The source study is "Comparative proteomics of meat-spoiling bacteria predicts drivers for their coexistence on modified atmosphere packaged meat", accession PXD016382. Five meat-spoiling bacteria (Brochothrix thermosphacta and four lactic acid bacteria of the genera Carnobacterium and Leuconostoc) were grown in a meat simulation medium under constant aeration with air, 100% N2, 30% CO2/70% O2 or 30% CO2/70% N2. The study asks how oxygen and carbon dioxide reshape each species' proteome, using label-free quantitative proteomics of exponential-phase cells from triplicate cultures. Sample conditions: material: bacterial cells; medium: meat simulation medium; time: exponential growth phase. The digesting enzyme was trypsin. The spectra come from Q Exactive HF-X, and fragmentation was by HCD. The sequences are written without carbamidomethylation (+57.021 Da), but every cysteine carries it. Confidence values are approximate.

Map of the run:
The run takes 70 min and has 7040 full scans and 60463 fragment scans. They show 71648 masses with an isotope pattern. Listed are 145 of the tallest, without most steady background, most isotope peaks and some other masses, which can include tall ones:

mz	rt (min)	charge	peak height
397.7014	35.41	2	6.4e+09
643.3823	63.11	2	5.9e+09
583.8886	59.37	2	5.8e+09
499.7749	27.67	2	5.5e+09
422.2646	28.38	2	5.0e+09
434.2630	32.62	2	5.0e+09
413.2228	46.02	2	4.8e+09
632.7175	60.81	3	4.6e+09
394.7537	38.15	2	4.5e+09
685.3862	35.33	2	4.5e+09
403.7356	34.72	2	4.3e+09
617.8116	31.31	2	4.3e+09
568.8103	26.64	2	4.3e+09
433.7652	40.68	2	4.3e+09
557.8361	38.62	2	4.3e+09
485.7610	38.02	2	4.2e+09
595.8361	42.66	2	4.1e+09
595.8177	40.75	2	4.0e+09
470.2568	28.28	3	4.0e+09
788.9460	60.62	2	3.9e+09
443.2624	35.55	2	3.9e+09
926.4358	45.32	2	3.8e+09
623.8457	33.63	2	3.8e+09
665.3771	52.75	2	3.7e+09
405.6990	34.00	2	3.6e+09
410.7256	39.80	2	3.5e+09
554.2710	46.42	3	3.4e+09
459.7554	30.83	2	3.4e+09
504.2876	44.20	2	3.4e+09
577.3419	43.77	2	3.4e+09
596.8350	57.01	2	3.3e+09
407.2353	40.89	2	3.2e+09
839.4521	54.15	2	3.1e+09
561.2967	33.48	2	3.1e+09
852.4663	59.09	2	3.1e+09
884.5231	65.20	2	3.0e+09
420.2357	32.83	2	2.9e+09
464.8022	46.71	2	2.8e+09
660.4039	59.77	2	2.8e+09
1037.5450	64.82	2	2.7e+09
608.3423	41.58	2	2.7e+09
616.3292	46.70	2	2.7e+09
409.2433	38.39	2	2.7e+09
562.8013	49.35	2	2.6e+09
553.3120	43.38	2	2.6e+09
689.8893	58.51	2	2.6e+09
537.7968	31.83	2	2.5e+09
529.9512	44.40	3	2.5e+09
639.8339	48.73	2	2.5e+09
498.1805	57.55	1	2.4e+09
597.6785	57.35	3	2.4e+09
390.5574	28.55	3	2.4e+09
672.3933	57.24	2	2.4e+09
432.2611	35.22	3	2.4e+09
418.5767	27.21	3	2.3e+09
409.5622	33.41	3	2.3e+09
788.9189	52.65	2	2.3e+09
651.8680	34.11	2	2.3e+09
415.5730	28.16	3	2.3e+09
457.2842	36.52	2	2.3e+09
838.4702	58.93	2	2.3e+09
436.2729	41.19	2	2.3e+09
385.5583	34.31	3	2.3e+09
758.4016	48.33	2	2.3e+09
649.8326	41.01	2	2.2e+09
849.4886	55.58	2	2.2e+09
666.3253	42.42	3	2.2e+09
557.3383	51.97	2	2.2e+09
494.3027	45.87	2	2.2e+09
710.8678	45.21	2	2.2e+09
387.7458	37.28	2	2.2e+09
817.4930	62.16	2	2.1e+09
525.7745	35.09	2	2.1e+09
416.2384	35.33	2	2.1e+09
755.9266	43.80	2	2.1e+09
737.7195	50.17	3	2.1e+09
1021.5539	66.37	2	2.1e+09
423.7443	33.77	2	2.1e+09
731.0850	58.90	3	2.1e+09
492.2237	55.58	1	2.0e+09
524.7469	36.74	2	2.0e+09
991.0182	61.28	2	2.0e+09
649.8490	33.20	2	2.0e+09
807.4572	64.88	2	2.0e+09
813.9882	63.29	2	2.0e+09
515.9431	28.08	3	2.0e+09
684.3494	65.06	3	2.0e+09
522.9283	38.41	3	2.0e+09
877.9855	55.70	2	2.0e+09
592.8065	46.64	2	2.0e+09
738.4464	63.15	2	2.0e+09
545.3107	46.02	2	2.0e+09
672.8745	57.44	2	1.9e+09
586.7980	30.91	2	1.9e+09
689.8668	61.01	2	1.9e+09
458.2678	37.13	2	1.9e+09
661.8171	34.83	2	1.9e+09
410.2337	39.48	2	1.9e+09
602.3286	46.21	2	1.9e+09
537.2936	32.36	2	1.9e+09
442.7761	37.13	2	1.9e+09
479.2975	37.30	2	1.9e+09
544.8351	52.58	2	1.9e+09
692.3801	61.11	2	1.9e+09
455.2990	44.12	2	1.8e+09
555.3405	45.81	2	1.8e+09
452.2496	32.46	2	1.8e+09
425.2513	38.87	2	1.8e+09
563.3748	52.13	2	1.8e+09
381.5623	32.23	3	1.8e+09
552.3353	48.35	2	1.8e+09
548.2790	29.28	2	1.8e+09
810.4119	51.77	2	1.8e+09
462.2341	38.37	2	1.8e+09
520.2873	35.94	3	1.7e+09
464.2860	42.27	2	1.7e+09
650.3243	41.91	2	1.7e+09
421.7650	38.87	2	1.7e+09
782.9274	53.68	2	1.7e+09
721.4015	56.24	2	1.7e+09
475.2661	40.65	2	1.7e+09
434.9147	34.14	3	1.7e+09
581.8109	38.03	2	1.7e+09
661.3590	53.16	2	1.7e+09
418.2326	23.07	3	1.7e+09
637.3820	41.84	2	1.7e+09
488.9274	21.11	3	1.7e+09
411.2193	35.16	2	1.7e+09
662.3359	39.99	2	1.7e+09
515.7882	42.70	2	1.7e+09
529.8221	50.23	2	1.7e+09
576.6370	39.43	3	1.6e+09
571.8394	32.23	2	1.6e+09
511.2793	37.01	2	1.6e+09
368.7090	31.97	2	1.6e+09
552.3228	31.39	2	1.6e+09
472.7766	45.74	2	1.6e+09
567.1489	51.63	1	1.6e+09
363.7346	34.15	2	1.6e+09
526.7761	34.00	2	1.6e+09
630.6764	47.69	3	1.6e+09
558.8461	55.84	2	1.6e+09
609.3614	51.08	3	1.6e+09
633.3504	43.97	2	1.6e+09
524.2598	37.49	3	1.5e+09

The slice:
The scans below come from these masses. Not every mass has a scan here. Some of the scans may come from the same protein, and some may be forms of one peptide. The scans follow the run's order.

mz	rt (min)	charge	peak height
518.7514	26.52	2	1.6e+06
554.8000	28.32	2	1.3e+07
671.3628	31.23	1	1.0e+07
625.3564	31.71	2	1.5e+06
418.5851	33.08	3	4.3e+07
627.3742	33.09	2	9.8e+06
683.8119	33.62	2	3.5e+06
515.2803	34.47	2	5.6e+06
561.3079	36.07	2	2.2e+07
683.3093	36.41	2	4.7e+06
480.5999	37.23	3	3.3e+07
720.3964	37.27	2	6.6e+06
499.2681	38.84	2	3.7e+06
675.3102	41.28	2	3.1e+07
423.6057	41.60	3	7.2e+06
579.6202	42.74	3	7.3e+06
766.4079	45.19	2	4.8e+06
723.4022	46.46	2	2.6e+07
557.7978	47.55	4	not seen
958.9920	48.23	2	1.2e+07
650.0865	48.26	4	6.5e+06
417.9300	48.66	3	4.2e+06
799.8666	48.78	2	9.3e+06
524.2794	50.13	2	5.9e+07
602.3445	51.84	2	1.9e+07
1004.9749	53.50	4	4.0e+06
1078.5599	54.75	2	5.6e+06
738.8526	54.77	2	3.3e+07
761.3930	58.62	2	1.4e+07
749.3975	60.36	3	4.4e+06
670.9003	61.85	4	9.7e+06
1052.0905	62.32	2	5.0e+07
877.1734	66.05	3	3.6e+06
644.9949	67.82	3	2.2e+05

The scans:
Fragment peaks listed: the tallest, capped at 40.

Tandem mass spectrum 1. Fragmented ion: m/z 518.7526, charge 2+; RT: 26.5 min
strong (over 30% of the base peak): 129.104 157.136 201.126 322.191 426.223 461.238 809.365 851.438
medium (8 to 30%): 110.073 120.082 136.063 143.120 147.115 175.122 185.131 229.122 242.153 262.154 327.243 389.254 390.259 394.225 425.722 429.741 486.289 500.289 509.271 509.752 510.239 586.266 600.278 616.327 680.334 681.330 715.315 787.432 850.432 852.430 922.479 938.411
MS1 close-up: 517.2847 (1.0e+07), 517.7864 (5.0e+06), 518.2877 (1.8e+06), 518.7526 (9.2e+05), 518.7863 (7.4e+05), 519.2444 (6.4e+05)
Identified fragments: 175.122: y1+ | 322.191: y2+ | 461.238: y7++ | 586.266: b5+ | 715.315: b6+ | 509.752: p-H2O++ | 510.239: p-NH3++ | 120.082: Imm-F
Assignment: DNRAEEFR - 95%

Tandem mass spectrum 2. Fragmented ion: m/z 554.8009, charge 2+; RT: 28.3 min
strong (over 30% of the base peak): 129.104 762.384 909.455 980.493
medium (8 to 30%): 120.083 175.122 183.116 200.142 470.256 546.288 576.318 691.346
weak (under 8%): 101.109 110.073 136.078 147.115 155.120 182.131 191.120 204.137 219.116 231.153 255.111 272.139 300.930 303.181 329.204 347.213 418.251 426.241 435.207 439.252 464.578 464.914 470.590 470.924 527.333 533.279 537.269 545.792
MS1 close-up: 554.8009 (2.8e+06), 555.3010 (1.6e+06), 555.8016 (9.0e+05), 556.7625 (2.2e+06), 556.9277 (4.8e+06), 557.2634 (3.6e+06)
Identified fragments: 175.122: y1+ | 576.318: y5+ | 691.346: y6+ | 762.384: y7+ | 909.455: y8+ | 980.493: y9+ | 200.142: b2+ | 347.213: b3+ | 418.251: b4+ | 533.279: b5+ | 182.131: b2-H2O+ | 183.116: b2-NH3+ | 329.204: b3-H2O+ | 101.109: a1+ | 545.792: p-H2O++ | 546.288: p-NH3++ | 191.120: internal AF-CO | 219.116: internal AF | 120.083: Imm-F
Assignment: KAFADNSSLR - 99%

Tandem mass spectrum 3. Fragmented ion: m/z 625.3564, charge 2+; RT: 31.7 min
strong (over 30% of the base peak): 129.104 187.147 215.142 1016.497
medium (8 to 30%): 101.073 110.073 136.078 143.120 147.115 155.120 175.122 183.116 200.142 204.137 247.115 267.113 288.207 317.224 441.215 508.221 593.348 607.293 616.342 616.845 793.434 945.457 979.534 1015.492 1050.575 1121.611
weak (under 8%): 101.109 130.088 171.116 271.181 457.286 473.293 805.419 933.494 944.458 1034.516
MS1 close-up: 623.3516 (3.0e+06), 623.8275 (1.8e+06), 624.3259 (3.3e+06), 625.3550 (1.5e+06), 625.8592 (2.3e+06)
Identified fragments: 147.115: y1+ | 204.137: y2+ | 317.224: y3+ | 793.434: y7+ | 979.534: y9+ | 1050.575: y10+ | 1121.611: y11+ | 200.142: b2+ | 271.181: b3+ | 457.286: b5+ | 933.494: b9+ | 129.104: y1-H2O+ | 130.088: y1-NH3+ | 183.116: b2-NH3+ | 101.109: a1+ | 616.845: p-NH3++ | 101.073: Imm-Q | 136.078: Imm-Y
Assignment: KAASVANYQLGK - 99%

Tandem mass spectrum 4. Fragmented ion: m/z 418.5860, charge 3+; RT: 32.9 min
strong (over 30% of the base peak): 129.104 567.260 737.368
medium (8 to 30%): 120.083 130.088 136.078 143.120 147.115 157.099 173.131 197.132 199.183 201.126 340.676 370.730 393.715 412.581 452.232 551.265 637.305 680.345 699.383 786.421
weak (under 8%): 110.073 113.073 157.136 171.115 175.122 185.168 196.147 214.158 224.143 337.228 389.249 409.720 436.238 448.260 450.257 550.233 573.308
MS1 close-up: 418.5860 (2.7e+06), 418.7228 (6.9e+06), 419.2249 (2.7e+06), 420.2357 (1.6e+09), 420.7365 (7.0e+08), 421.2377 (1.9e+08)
Identified fragments: 147.115: y1+ | 171.115: y3++ | 699.383: y6+ | 786.421: y7+ | 393.715: y7++ | 450.257: y8++ | 129.104: y1-H2O+ | 130.088: y1-NH3+ | 224.143: b2-H2O+ | 337.228: b3-H2O+ | 448.260: b8-H2O++ | 214.158: a2+ | 412.581: p-H2O+++
Assignment: QIIISSDRPPK - 99%

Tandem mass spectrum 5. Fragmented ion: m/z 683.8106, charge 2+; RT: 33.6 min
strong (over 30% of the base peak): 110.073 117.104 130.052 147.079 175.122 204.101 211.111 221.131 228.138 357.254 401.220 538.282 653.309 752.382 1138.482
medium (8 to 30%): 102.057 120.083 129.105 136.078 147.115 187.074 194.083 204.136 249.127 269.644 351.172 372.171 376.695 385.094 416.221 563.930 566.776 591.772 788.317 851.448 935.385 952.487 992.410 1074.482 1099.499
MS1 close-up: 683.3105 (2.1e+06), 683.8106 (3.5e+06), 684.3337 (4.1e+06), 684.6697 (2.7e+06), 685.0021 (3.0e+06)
Identified fragments: 147.079: y1+ | 204.101: y2+ | 351.172: y3+ | 1138.482: y10+ | 228.138: b2+ | 130.052: y1-NH3+ | 187.074: y2-NH3+ | 1074.482: y10-CH4SO+ | 211.111: b2-NH3+ | 110.073: Imm-H | 120.083: Imm-F
Assignment: VQPMHSTSM[+15.9949]FGQ picked at isotope +1 - 40%; VQPM[+15.9949]HSTSMFGQ picked at isotope +1 - 30%
The peaks do not settle the modification site.

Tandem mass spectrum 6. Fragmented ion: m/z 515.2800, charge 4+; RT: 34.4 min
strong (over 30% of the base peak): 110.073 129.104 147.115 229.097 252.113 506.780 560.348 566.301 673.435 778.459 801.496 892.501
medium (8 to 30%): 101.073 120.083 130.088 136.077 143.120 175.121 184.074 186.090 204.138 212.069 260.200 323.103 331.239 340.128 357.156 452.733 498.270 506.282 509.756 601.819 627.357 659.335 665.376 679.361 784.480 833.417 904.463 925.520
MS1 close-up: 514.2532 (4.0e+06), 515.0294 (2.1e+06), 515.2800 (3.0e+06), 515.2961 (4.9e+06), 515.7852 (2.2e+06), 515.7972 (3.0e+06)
Identified fragments: no ion series assigned
Assignment: not identified

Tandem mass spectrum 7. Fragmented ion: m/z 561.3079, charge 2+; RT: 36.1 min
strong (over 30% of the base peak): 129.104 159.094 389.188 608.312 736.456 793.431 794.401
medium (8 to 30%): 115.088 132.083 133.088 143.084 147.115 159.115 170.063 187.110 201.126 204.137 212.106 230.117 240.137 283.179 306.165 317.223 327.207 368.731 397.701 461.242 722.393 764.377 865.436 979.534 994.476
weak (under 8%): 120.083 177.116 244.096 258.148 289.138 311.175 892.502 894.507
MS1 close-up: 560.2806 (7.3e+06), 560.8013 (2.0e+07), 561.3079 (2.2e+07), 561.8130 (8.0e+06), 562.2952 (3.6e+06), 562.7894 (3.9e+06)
Against scan 3, this peptide measures about 128.10 Da lighter. The peaks in common include scan 3's y1+, y2+, y3+, y7+ and y9+. Moved by the same mass: scan 3's b3+ to 143.084 (b2+ here).
Identified fragments: 147.115: y1+ | 204.137: y2+ | 317.223: y3+ | 722.393: y6+ | 793.431: y7+ | 892.502: y8+ | 979.534: y9+ | 143.084: b2+ | 230.117: b3+ | 129.104: y1-H2O+ | 187.110: y2-NH3+ | 212.106: b3-H2O+ | 311.175: b4-H2O+ | 115.088: a2+ | 240.137: internal ASV-H2O | 258.148: internal ASV
Assignment: AASVANYQLGK - 99%

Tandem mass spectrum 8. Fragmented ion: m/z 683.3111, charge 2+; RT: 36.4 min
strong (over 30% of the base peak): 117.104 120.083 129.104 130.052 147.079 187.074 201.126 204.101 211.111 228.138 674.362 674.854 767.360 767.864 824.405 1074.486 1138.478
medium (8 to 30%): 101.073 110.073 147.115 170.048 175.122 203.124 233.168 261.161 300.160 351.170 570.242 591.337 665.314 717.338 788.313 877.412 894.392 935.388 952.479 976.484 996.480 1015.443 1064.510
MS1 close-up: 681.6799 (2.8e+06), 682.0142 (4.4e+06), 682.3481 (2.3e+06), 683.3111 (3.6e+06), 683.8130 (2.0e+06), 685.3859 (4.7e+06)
Identified fragments: 147.079: y1+ | 204.101: y2+ | 351.170: y3+ | 894.392: y8+ | 1138.478: y10+ | 228.138: b2+ | 1015.443: b9+ | 130.052: y1-NH3+ | 187.074: y2-NH3+ | 1074.486: y10-CH4SO+ | 211.111: b2-NH3+ | 570.242: internal PM[+15.9949]HST | 101.073: Imm-Q | 110.073: Imm-H | 120.083: Imm-F
Assignment: VQPM[+15.9949]HSTSMFGQ - 85%

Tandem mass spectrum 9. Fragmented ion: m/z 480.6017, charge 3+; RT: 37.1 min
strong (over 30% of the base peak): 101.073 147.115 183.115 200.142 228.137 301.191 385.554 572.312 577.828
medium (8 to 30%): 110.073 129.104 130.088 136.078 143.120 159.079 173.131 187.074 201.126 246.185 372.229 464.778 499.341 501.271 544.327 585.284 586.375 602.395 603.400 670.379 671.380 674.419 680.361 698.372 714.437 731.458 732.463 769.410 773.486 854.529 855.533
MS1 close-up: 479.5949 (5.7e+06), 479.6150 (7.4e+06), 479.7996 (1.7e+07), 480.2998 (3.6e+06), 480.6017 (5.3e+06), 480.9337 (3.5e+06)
Identified fragments: 147.115: y1+ | 301.191: y3+ | 372.229: y4+ | 501.271: y5+ | 572.312: y6+ | 671.380: y7+ | 585.284: b6+ | 698.372: b7+ | 769.410: b8+ | 129.104: y1-H2O+ | 130.088: y1-NH3+ | 680.361: b7-H2O+ | 670.379: a7+ | 110.073: Imm-H
Assignment: FAHAASLAVAEAPGK - 99%

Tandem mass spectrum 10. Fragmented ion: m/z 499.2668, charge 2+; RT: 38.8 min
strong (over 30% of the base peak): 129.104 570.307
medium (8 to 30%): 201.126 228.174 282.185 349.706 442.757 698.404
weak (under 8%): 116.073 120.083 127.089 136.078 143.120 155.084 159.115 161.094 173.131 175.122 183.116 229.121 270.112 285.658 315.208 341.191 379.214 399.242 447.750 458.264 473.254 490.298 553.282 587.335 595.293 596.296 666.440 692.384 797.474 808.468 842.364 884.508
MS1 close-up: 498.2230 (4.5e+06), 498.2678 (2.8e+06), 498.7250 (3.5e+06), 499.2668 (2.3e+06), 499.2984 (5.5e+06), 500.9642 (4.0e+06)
Identified fragments: 175.122: y1+ | 136.078: Imm-Y
Assignment: QIAM[+15.9949]YLSR - 60%

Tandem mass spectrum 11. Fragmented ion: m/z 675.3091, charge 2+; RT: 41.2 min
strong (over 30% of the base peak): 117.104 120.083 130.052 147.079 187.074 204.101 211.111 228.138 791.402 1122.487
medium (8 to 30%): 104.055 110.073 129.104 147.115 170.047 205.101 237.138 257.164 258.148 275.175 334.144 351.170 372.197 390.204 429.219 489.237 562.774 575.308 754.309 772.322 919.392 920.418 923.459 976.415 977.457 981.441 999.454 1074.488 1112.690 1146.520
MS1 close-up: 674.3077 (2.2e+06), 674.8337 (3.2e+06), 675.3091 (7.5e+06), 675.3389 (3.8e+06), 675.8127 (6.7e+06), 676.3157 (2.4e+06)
Against scan 8, the neutral mass is about 16.00 Da lighter. Recurring here: that scan's b2+, y1+, y2+ and y3+. Moved by the same mass: that scan's b9+ to 999.454, y10+ to 1122.487.
Identified fragments: 147.079: y1+ | 204.101: y2+ | 351.170: y3+ | 1122.487: y10+ | 228.138: b2+ | 999.454: b9+ | 1146.520: b10+ | 130.052: y1-NH3+ | 187.074: y2-NH3+ | 334.144: y3-NH3+ | 211.111: b2-NH3+ | 981.441: b9-H2O+ | 205.101: internal FG | 104.055: Imm-M | 110.073: Imm-H | 120.083: Imm-F
Assignment: VQPMHSTSMFGQ - 90%

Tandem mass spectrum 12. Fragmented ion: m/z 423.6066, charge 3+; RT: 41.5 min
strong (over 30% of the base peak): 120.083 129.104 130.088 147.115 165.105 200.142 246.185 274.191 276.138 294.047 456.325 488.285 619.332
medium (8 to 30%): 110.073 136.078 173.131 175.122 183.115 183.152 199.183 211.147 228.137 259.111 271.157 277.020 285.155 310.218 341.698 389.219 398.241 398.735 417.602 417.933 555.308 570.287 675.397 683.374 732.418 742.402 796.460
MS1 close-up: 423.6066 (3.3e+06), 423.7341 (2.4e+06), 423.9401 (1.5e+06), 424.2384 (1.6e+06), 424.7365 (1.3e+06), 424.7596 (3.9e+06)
Identified fragments: 147.115: y1+ | 246.185: y2+ | 456.325: y4+ | 130.088: y1-NH3+ | 570.287: b5-NH3+ | 285.155: b5-H2O++ | 683.374: b6-NH3+ | 341.698: b6-H2O++ | 796.460: b7-NH3+ | 398.241: b7-H2O++ | 417.602: p-H2O+++ | 110.073: Imm-H | 417.933: p-H2O+++ isotope
Assignment: QIHAHLLPIVK - 90%

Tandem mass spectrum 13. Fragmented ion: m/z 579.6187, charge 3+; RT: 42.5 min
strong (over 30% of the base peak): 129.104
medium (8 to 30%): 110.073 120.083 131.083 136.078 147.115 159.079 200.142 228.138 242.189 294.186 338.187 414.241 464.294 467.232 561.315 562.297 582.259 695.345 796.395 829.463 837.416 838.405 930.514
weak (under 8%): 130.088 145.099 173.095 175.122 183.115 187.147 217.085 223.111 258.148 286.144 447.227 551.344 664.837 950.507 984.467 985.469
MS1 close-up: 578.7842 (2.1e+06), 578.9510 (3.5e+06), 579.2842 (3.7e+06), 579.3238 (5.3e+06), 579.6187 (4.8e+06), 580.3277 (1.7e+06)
Identified fragments: 147.115: y1+ | 447.227: y4+ | 837.416: y7+ | 950.507: y8+ | 664.837: y11++ | 159.079: b2+ | 129.104: y1-H2O+ | 130.088: y1-NH3+ | 131.083: a2+ | 120.083: Imm-F | 136.078: Imm-Y
Assignment: TGSYTNYLFDKGQDK - 90%

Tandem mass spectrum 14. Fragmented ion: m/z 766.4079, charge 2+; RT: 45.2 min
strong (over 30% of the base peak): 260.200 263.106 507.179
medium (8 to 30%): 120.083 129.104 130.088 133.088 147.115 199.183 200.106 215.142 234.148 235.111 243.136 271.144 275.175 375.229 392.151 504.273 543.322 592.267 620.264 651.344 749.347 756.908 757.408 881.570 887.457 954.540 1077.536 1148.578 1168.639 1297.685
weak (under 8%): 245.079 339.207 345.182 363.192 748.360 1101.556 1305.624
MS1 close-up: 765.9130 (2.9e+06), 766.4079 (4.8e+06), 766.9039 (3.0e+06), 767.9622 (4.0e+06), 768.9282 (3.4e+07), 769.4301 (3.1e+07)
Identified fragments: 147.115: y1+ | 275.175: y3+ | 1077.536: y10+ | 1148.578: y11+ | 200.106: b2+ | 271.144: b3+ | 129.104: y1-H2O+ | 130.088: y1-NH3+
Assignment: QAAIATACDEIIAGK - 90%
Another precursor seems to contribute: EIVIDRLDVDESK (2+), giving 234.148: y2+ | 243.136: b2+ | 363.192: y3+ | 954.540: b8+ | 1168.639: b10+ | 1297.685: b11+

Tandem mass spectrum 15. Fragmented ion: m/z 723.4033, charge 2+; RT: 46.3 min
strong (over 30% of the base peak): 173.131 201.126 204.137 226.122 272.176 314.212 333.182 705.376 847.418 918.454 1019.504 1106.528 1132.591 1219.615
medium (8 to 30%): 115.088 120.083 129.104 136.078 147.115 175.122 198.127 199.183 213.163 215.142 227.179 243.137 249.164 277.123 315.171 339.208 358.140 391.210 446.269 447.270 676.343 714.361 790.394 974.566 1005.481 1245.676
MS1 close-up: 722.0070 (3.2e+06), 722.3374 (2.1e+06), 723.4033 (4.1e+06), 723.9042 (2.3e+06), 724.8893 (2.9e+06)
Identified fragments: 175.122: y1+ | 272.176: y2+ | 790.394: y7+ | 847.418: y8+ | 918.454: y9+ | 1019.504: y10+ | 1132.591: y11+ | 1245.676: y12+ | 201.126: b2+ | 314.212: b3+ | 173.131: a2+ | 199.183: internal II-CO | 213.163: internal VI | 215.142: internal IT | 227.179: internal II | 277.123: internal FE | 120.083: Imm-F
Assignment: TVIITAGNGAFEPR - 99%

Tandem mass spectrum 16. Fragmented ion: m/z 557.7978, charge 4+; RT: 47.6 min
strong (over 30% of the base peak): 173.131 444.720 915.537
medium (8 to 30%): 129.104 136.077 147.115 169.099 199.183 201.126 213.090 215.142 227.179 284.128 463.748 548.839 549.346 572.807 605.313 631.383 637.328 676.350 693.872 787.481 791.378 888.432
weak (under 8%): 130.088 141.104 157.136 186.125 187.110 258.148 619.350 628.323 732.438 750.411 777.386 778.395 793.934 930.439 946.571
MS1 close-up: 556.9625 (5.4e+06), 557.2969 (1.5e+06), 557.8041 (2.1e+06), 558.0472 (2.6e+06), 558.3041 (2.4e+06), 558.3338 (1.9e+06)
Identified fragments: 147.115: y1+ | 572.807: y9++ | 637.328: y10++ | 693.872: y11++ | 750.411: y12++ | 793.934: y13++ | 129.104: y1-H2O+ | 130.088: y1-NH3+ | 628.323: y10-H2O++ | 187.110: a2+ | 136.077: Imm-Y
Assignment: VDIENASLLEGQHVHYYIK - 90%
Another precursor seems to contribute: LLPDAPDFAR (2+), giving 227.179: b2+ | 605.313: y5+ | 676.350: y6+ | 791.378: y7+ | 888.432: y8+

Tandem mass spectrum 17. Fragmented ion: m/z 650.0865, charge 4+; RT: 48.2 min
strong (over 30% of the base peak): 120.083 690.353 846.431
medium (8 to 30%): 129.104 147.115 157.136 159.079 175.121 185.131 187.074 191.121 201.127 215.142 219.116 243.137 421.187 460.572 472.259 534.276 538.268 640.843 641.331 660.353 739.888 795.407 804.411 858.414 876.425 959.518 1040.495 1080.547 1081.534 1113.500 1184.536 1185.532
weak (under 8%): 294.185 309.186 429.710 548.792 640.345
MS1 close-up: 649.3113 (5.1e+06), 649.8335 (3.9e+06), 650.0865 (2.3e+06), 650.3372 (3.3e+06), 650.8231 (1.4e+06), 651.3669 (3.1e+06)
Identified fragments: 175.121: y1+ | 660.353: y6+ | 846.431: y7+ | 959.518: y8+ | 548.792: y9++ | 690.353: y12++ | 460.572: y12+++ | 739.888: y13++ | 804.411: y14++ | 243.137: b2+ | 876.425: b8+ | 795.407: y14-H2O++ | 858.414: b8-H2O+ | 429.710: b8-H2O++ | 215.142: a2+ | 159.079: internal GT | 187.074: internal AD | 421.187: internal PADH | 534.276: internal PADHL
Assignment: IEKDTMGTIEVPADHLWGAQTQR picked at isotope +1 - 90%

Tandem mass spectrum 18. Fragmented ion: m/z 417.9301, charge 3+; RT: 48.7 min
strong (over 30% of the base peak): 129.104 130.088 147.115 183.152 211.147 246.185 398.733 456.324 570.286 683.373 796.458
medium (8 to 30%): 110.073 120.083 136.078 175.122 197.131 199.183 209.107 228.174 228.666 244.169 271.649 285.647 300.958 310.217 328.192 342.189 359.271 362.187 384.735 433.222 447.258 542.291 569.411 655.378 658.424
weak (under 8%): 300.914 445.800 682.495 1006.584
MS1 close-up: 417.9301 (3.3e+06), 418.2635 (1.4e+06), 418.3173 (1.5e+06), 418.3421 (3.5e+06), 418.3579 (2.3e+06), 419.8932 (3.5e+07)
Against scan 12, the neutral mass is about 17.03 Da lighter. The peaks in common include that scan's y1+, y2+ and y4+.
Identified fragments: 147.115: y1+ | 246.185: y2+ | 359.271: y3+ | 456.324: y4+ | 228.666: y4++ | 569.411: y5+ | 682.495: y6+ | 445.800: y8++ | 362.187: b3+ | 433.222: b4+ | 570.286: b5+ | 285.647: b5++ | 683.373: b6+ | 342.189: b6++ | 796.458: b7+ | 398.733: b7++ | 447.258: b8++ | 129.104: y1-H2O+ | 130.088: y1-NH3+ | 228.174: y2-H2O+ | 197.131: a2+ | 542.291: a5+ | 655.378: a6+ | 183.152: internal LP-CO | 209.107: internal HA | 211.147: internal LP | 310.217: internal PIV | 110.073: Imm-H
Assignment: [-17.0265]-QIHAHLLPIVK - 99%

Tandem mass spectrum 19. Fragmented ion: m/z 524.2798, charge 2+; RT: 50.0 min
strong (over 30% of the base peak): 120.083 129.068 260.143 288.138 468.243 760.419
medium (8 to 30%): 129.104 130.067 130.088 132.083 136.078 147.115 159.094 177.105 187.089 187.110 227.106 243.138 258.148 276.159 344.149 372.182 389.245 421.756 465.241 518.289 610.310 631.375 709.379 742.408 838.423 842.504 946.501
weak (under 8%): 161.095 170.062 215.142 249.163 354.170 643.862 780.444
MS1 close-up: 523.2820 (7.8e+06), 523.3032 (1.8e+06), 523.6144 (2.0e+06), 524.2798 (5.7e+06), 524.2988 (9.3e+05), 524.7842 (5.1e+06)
Identified fragments: 147.115: y1+ | 276.159: y2+ | 389.245: y3+ | 518.289: y4+ | 631.375: y5+ | 760.419: y6+ | 946.501: y7+ | 288.138: b2+ | 129.104: y1-H2O+ | 130.088: y1-NH3+ | 258.148: y2-H2O+ | 742.408: y6-H2O+ | 465.241: y7-NH3++ | 260.143: a2+ | 215.142: internal EL-CO | 243.138: internal EL | 354.170: internal ELE-H2O | 372.182: internal ELE | 159.094: Imm-W
Assignment: TWELELEK - 99%

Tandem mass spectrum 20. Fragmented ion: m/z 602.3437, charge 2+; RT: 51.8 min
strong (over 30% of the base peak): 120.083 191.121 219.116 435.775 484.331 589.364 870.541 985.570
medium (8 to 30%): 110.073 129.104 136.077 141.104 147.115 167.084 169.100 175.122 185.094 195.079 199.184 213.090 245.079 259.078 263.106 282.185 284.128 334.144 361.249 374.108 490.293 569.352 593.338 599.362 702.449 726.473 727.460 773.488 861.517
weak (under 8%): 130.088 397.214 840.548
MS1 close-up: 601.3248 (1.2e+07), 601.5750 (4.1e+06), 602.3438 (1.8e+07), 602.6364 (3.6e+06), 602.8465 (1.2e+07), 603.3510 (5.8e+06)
Identified fragments: 147.115: y1+ | 361.249: y3+ | 490.293: y4+ | 589.364: y5+ | 702.449: y6+ | 773.488: y7+ | 870.541: y8+ | 435.775: y8++ | 985.570: y9+ | 219.116: b2+ | 334.144: b3+ | 129.104: y1-H2O+ | 130.088: y1-NH3+ | 191.121: a2+ | 593.338: p-H2O++ | 141.104: internal PA-CO | 169.100: internal PA | 185.094: internal DP-CO | 213.090: internal DP | 263.106: internal FD | 282.185: internal PAI | 284.128: internal DPA | 397.214: internal DPAI | 120.083: Imm-F
Assignment: AFDPAIVETIK - 99%

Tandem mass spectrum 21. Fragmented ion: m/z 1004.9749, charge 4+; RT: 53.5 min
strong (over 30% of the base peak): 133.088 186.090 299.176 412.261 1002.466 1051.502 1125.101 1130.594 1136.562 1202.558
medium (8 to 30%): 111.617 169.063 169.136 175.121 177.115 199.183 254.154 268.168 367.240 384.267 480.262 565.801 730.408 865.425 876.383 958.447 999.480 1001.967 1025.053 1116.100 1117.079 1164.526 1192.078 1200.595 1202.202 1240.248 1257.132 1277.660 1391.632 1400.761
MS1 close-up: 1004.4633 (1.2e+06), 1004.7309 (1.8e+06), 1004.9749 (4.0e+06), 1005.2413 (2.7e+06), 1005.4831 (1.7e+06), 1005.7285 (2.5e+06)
Identified fragments: 175.121: y1+ | 480.262: y4+ | 730.408: y6+ | 1130.594: y10+ | 565.801: y10++ | 1277.660: y11+ | 1391.632: y25++ | 1202.558: y32+++ | 1240.248: y33+++ | 186.090: b2+ | 299.176: b3+ | 412.261: b4+ | 169.063: b2-NH3+ | 1001.967: b18-H2O++ | 1002.466: b18-NH3++ | 384.267: a4+
Assignment: ANLLITEEN[+0.9840]VHPNDDVNMSQSSNDTFPTAMHIAAYR - 35%; ANLLITEENVHPNDDVNMSQSSN[+0.9840]DTFPTAMHIAAYR - 20%; ANLLITEENVHPNDDVNMSQSSNDTFPTAMHIAAYR picked at isotope +1 - 10%; ANLLITEENVHPNDDVN[+0.9840]MSQSSNDTFPTAMHIAAYR - 5%

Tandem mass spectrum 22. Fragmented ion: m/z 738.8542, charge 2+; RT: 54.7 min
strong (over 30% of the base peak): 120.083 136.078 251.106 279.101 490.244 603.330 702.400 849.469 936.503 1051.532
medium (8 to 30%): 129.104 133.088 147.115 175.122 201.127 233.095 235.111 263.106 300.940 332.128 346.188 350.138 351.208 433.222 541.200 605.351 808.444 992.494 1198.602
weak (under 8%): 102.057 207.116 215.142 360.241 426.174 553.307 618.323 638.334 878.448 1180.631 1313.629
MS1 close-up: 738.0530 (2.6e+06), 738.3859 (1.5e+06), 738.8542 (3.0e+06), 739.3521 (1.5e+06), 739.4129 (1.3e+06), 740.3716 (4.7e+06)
Identified fragments: 175.122: y1+ | 346.188: y3+ | 433.222: y4+ | 490.244: y5+ | 603.330: y6+ | 702.400: y7+ | 849.469: y8+ | 936.503: y9+ | 1051.532: y10+ | 1198.602: y11+ | 1313.629: y12+ | 279.101: b2+ | 426.174: b3+ | 541.200: b4+ | 251.106: a2+ | 207.116: internal SF-CO | 235.111: internal SF | 263.106: internal DF | 332.128: internal FDS-H2O | 350.138: internal FDS | 120.083: Imm-F | 136.078: Imm-Y
Assignment: YDFDSFVIGSGNR - 99%

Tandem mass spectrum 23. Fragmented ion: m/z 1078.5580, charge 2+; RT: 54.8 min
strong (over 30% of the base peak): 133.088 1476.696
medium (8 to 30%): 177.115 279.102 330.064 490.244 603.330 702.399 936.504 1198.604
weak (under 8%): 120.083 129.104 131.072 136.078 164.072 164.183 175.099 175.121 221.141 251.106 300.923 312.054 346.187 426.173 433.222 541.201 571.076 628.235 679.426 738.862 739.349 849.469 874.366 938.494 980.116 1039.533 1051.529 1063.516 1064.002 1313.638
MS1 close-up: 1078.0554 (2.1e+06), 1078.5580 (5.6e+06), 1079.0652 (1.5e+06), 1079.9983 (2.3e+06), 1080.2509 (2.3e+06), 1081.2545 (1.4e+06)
Against scan 22, this peptide measures about 679.41 Da heavier. Shared peaks include scan 22's y5+, y6+, y7+, y8+, y9+, y10+, y11+ and y12+.
Identified fragments: 175.121: y1+ | 346.187: y3+ | 433.222: y4+ | 490.244: y5+ | 603.330: y6+ | 702.399: y7+ | 849.469: y8+ | 936.504: y9+ | 1051.529: y10+ | 1198.604: y11+ | 1313.638: y12+ | 1476.696: y13+ | 251.106: internal YD-CO | 279.102: internal YD | 426.173: internal YDF | 541.201: internal YDFD | 120.083: Imm-F | 136.078: Imm-Y
Assignment: LNLNPKYDFDSFVIGSGNR - 99%

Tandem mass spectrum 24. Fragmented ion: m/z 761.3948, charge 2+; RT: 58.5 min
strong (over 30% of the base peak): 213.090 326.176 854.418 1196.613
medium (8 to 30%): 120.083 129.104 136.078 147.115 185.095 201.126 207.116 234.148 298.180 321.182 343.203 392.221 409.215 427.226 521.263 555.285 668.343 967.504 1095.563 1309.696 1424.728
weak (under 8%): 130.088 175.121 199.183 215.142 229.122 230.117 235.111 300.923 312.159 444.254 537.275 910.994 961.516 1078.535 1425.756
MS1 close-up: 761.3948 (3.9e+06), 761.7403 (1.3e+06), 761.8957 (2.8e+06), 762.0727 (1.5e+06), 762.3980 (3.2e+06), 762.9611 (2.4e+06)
Identified fragments: 147.115: y1+ | 234.148: y2+ | 321.182: y3+ | 392.221: y4+ | 521.263: y5+ | 854.418: y7+ | 967.504: y8+ | 1095.563: y9+ | 1196.613: y10+ | 1309.696: y11+ | 1424.728: y12+ | 213.090: b2+ | 326.176: b3+ | 427.226: b4+ | 555.285: b5+ | 129.104: y1-H2O+ | 130.088: y1-NH3+ | 1078.535: y9-NH3+ | 409.215: b4-H2O+ | 537.275: b5-H2O+ | 185.095: a2+ | 298.180: a3+ | 201.126: internal DI-CO | 215.142: internal IT | 229.122: internal DI | 230.117: internal TQ | 343.203: internal ITQ | 120.083: Imm-F
Assignment: PDITQIWFEASSK - 99%

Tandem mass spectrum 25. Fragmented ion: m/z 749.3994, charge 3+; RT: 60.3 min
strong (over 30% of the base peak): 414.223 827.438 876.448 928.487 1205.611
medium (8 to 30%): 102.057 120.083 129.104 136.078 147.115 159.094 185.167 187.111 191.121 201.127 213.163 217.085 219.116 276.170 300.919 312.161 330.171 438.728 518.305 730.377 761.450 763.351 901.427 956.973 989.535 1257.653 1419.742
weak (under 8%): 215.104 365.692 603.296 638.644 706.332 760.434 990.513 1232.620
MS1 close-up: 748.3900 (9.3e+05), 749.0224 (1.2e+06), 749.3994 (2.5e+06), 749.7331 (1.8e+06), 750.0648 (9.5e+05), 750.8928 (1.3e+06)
Identified fragments: 276.170: y2+ | 518.305: y4+ | 730.377: y6+ | 365.692: y6++ | 827.438: y7+ | 414.223: y7++ | 928.487: y8+ | 1257.653: y11+ | 706.332: b5+ | 876.448: b7+ | 438.728: b7++ | 989.535: b8+ | 1205.611: b10+ | 1419.742: b12+ | 217.085: internal TD | 312.161: internal ITD-H2O | 330.171: internal ITD | 102.057: Imm-E | 120.083: Imm-F | 159.094: Imm-W
Assignment: SRFEWGLITDITPPDLETR - 99%

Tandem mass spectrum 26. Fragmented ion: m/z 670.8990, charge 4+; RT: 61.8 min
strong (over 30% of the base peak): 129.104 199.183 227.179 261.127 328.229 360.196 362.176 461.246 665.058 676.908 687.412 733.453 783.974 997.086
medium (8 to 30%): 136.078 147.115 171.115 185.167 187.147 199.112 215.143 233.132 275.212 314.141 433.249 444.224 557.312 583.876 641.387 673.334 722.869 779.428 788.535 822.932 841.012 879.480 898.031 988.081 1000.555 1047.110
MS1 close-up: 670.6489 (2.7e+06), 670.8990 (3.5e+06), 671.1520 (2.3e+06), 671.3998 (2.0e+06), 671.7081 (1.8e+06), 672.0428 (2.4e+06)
Identified fragments: 147.115: y1+ | 275.212: y2+ | 788.535: y7+ | 583.876: y11++ | 641.387: y12++ | 676.908: y13++ | 733.453: y14++ | 783.974: y15++ | 898.031: y17++ | 997.086: y19++ | 665.058: y19+++ | 227.179: b2+ | 328.229: b3+ | 687.412: b6+ | 1000.555: b9+ | 129.104: y1-H2O+ | 988.081: y19-H2O++ | 199.183: a2+ | 171.115: internal TP-CO | 187.147: internal IT-CO | 199.112: internal TP | 215.143: internal IT | 233.132: internal PY-CO | 261.127: internal PY | 314.141: internal PTD | 360.196: internal PYV | 362.176: internal TPY | 461.246: internal TPYV | 673.334: internal PYVPTD | 136.078: Imm-Y
Assignment: LITPYVPTDLTIADAGHLTSVLLKK picked at isotope +1 - 99%

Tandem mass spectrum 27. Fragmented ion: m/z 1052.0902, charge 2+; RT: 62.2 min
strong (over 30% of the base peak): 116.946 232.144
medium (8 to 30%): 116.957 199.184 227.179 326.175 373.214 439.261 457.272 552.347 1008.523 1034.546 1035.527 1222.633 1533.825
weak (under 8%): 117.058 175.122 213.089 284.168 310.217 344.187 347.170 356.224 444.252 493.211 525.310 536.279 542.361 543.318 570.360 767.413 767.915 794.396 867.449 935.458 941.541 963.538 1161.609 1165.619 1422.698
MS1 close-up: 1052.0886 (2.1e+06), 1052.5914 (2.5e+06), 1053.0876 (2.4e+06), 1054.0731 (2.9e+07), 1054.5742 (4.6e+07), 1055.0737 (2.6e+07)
Identified fragments: 373.214: y3+ | 536.279: y4+ | 867.449: y7+ | 1165.619: y10+ | 1222.633: y11+ | 1533.825: y14+ | 767.413: y14++ | 227.179: b2+ | 356.224: b3+ | 457.272: b4+ | 570.360: b5+ | 439.261: b4-H2O+ | 552.347: b5-H2O+ | 199.184: a2+ | 542.361: a5+ | 326.175: internal IET-H2O | 344.187: internal IET | 767.915: y14++ isotope
Assignment: IIETLPTLGGQLSMLYPEK - 90%

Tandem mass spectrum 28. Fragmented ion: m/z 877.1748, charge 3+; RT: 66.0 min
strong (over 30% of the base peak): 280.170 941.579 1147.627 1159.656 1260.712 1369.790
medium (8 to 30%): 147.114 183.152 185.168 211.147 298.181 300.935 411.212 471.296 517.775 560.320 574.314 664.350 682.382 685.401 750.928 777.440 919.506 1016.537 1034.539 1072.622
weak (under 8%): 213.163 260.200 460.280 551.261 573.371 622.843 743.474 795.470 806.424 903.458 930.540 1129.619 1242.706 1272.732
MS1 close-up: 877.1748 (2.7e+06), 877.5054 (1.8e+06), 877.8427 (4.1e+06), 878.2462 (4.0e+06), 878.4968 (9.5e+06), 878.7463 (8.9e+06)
Identified fragments: 147.114: y1+ | 260.200: y2+ | 460.280: y4+ | 573.371: y5+ | 743.474: y7+ | 941.579: y9+ | 471.296: y9++ | 1072.622: y10+ | 1159.656: y11+ | 1272.732: y12+ | 1369.790: y13+ | 685.401: y13++ | 806.424: b7+ | 919.506: b8+ | 1034.539: b9+ | 517.775: b9++ | 1147.627: b10+ | 574.314: b10++ | 1260.712: b11+ | 1016.537: b9-H2O+ | 1129.619: b10-H2O+ | 1242.706: b11-H2O+ | 183.152: internal LP-CO | 211.147: internal LP | 280.170: internal PLS-H2O | 298.181: internal PLS
Assignment: EQLIAHNIDILPLSMPTGIIAEIK - 99%

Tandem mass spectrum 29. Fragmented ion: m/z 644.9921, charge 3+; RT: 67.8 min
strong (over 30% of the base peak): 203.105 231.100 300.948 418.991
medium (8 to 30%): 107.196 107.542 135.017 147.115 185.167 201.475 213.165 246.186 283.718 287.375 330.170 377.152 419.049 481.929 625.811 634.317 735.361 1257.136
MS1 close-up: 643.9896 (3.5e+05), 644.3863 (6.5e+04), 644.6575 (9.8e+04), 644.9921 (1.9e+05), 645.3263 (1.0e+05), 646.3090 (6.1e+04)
Identified fragments: no ion series assigned
Assignment: unidentified

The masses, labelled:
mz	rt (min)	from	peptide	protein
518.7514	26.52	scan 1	DNRAEEFR	dnaA
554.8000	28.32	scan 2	KAFADNSSLR	fumC
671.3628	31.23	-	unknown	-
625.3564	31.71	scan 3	KAASVANYQLGK	fumC
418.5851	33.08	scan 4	QIIISSDRPPK	dnaA
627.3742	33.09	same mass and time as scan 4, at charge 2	QIIISSDRPPK	dnaA
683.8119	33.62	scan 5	VQPMHSTSM[+15.9949]FGQ picked at isotope +1 (only a guess)	Ferredoxin--NADP reductase (A0A1D2KG41), if the peptide is right
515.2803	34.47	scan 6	unknown	-
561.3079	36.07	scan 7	AASVANYQLGK	fumC
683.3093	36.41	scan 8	VQPM[+15.9949]HSTSMFGQ	Ferredoxin--NADP reductase (A0A1D2KG41)
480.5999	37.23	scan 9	FAHAASLAVAEAPGK	dnaA
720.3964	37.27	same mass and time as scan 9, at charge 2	FAHAASLAVAEAPGK	dnaA
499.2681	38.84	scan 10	QIAM[+15.9949]YLSR (uncertain)	dnaA, if the peptide is right
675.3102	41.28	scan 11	VQPMHSTSMFGQ	Ferredoxin--NADP reductase (A0A1D2KG41)
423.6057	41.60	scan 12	QIHAHLLPIVK	fumC
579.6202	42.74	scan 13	TGSYTNYLFDKGQDK	hisE
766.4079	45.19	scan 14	QAAIATACDEIIAGK	fumC
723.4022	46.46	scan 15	TVIITAGNGAFEPR	Ferredoxin--NADP reductase (A0A1D2KG41)
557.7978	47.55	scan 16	VDIENASLLEGQHVHYYIK	Ferredoxin--NADP reductase (A0A1D2KG41)
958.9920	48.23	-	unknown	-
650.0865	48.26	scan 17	IEKDTMGTIEVPADHLWGAQTQR picked at isotope +1	fumC
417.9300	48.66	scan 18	[-17.0265]-QIHAHLLPIVK	fumC
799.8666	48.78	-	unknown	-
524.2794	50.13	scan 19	TWELELEK	Ferredoxin--NADP reductase (A0A1D2KG41)
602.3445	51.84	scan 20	AFDPAIVETIK	Amidohydrolase (A0A1D2LSW8)
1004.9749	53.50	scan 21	ANLLITEEN[+0.9840]VHPNDDVNMSQSSNDTFPTAMHIAAYR (only a guess)	fumC, if the peptide is right
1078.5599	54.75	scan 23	LNLNPKYDFDSFVIGSGNR	dnaA
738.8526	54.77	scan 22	YDFDSFVIGSGNR	dnaA
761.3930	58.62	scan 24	PDITQIWFEASSK	dnaA
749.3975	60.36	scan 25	SRFEWGLITDITPPDLETR	dnaA
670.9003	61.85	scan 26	LITPYVPTDLTIADAGHLTSVLLKK picked at isotope +1	Ferredoxin--NADP reductase (A0A1D2KG41)
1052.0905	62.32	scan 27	IIETLPTLGGQLSMLYPEK	Ferredoxin--NADP reductase (A0A1D2KG41)
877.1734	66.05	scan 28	EQLIAHNIDILPLSMPTGIIAEIK	Amidohydrolase (A0A1D2LSW8)
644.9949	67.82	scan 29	unknown	-

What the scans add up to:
- Scans 1, 4, 9, 22, 23, 24 and 25: 7 peptides of Chromosomal replication initiator protein DnaA (dnaA, A0A1D2KLJ2). These scans cover residues 2-14, 109-142, 195-202, 242-252 and 263-281 of its 447 residues. Scan 10 may belong here too.
- Scans 2, 3, 7, 12, 14, 17 and 18: 6 peptides of Fumarate hydratase class II (fumC, A0A2X0QJE4). These scans cover residues 5-27, 52-63, 69-83, 149-159 and 421-430 of its 461 residues. Scan 21 may belong here too.
- Scans 8, 11, 15, 16, 19, 26 and 27: 6 peptides of Ferredoxin--NADP reductase (CNY62_07460, A0A1D2KG41). These scans cover residues 41-59, 120-133, 135-153, 212-236, 265-272 and 328-339 of its 339 residues. Scan 5 may belong here too.
- Scans 20 and 28: 2 peptides of Amidohydrolase (CNY62_06760, A0A1D2LSW8). These scans cover residues 34-57 and 252-262 of its 380 residues.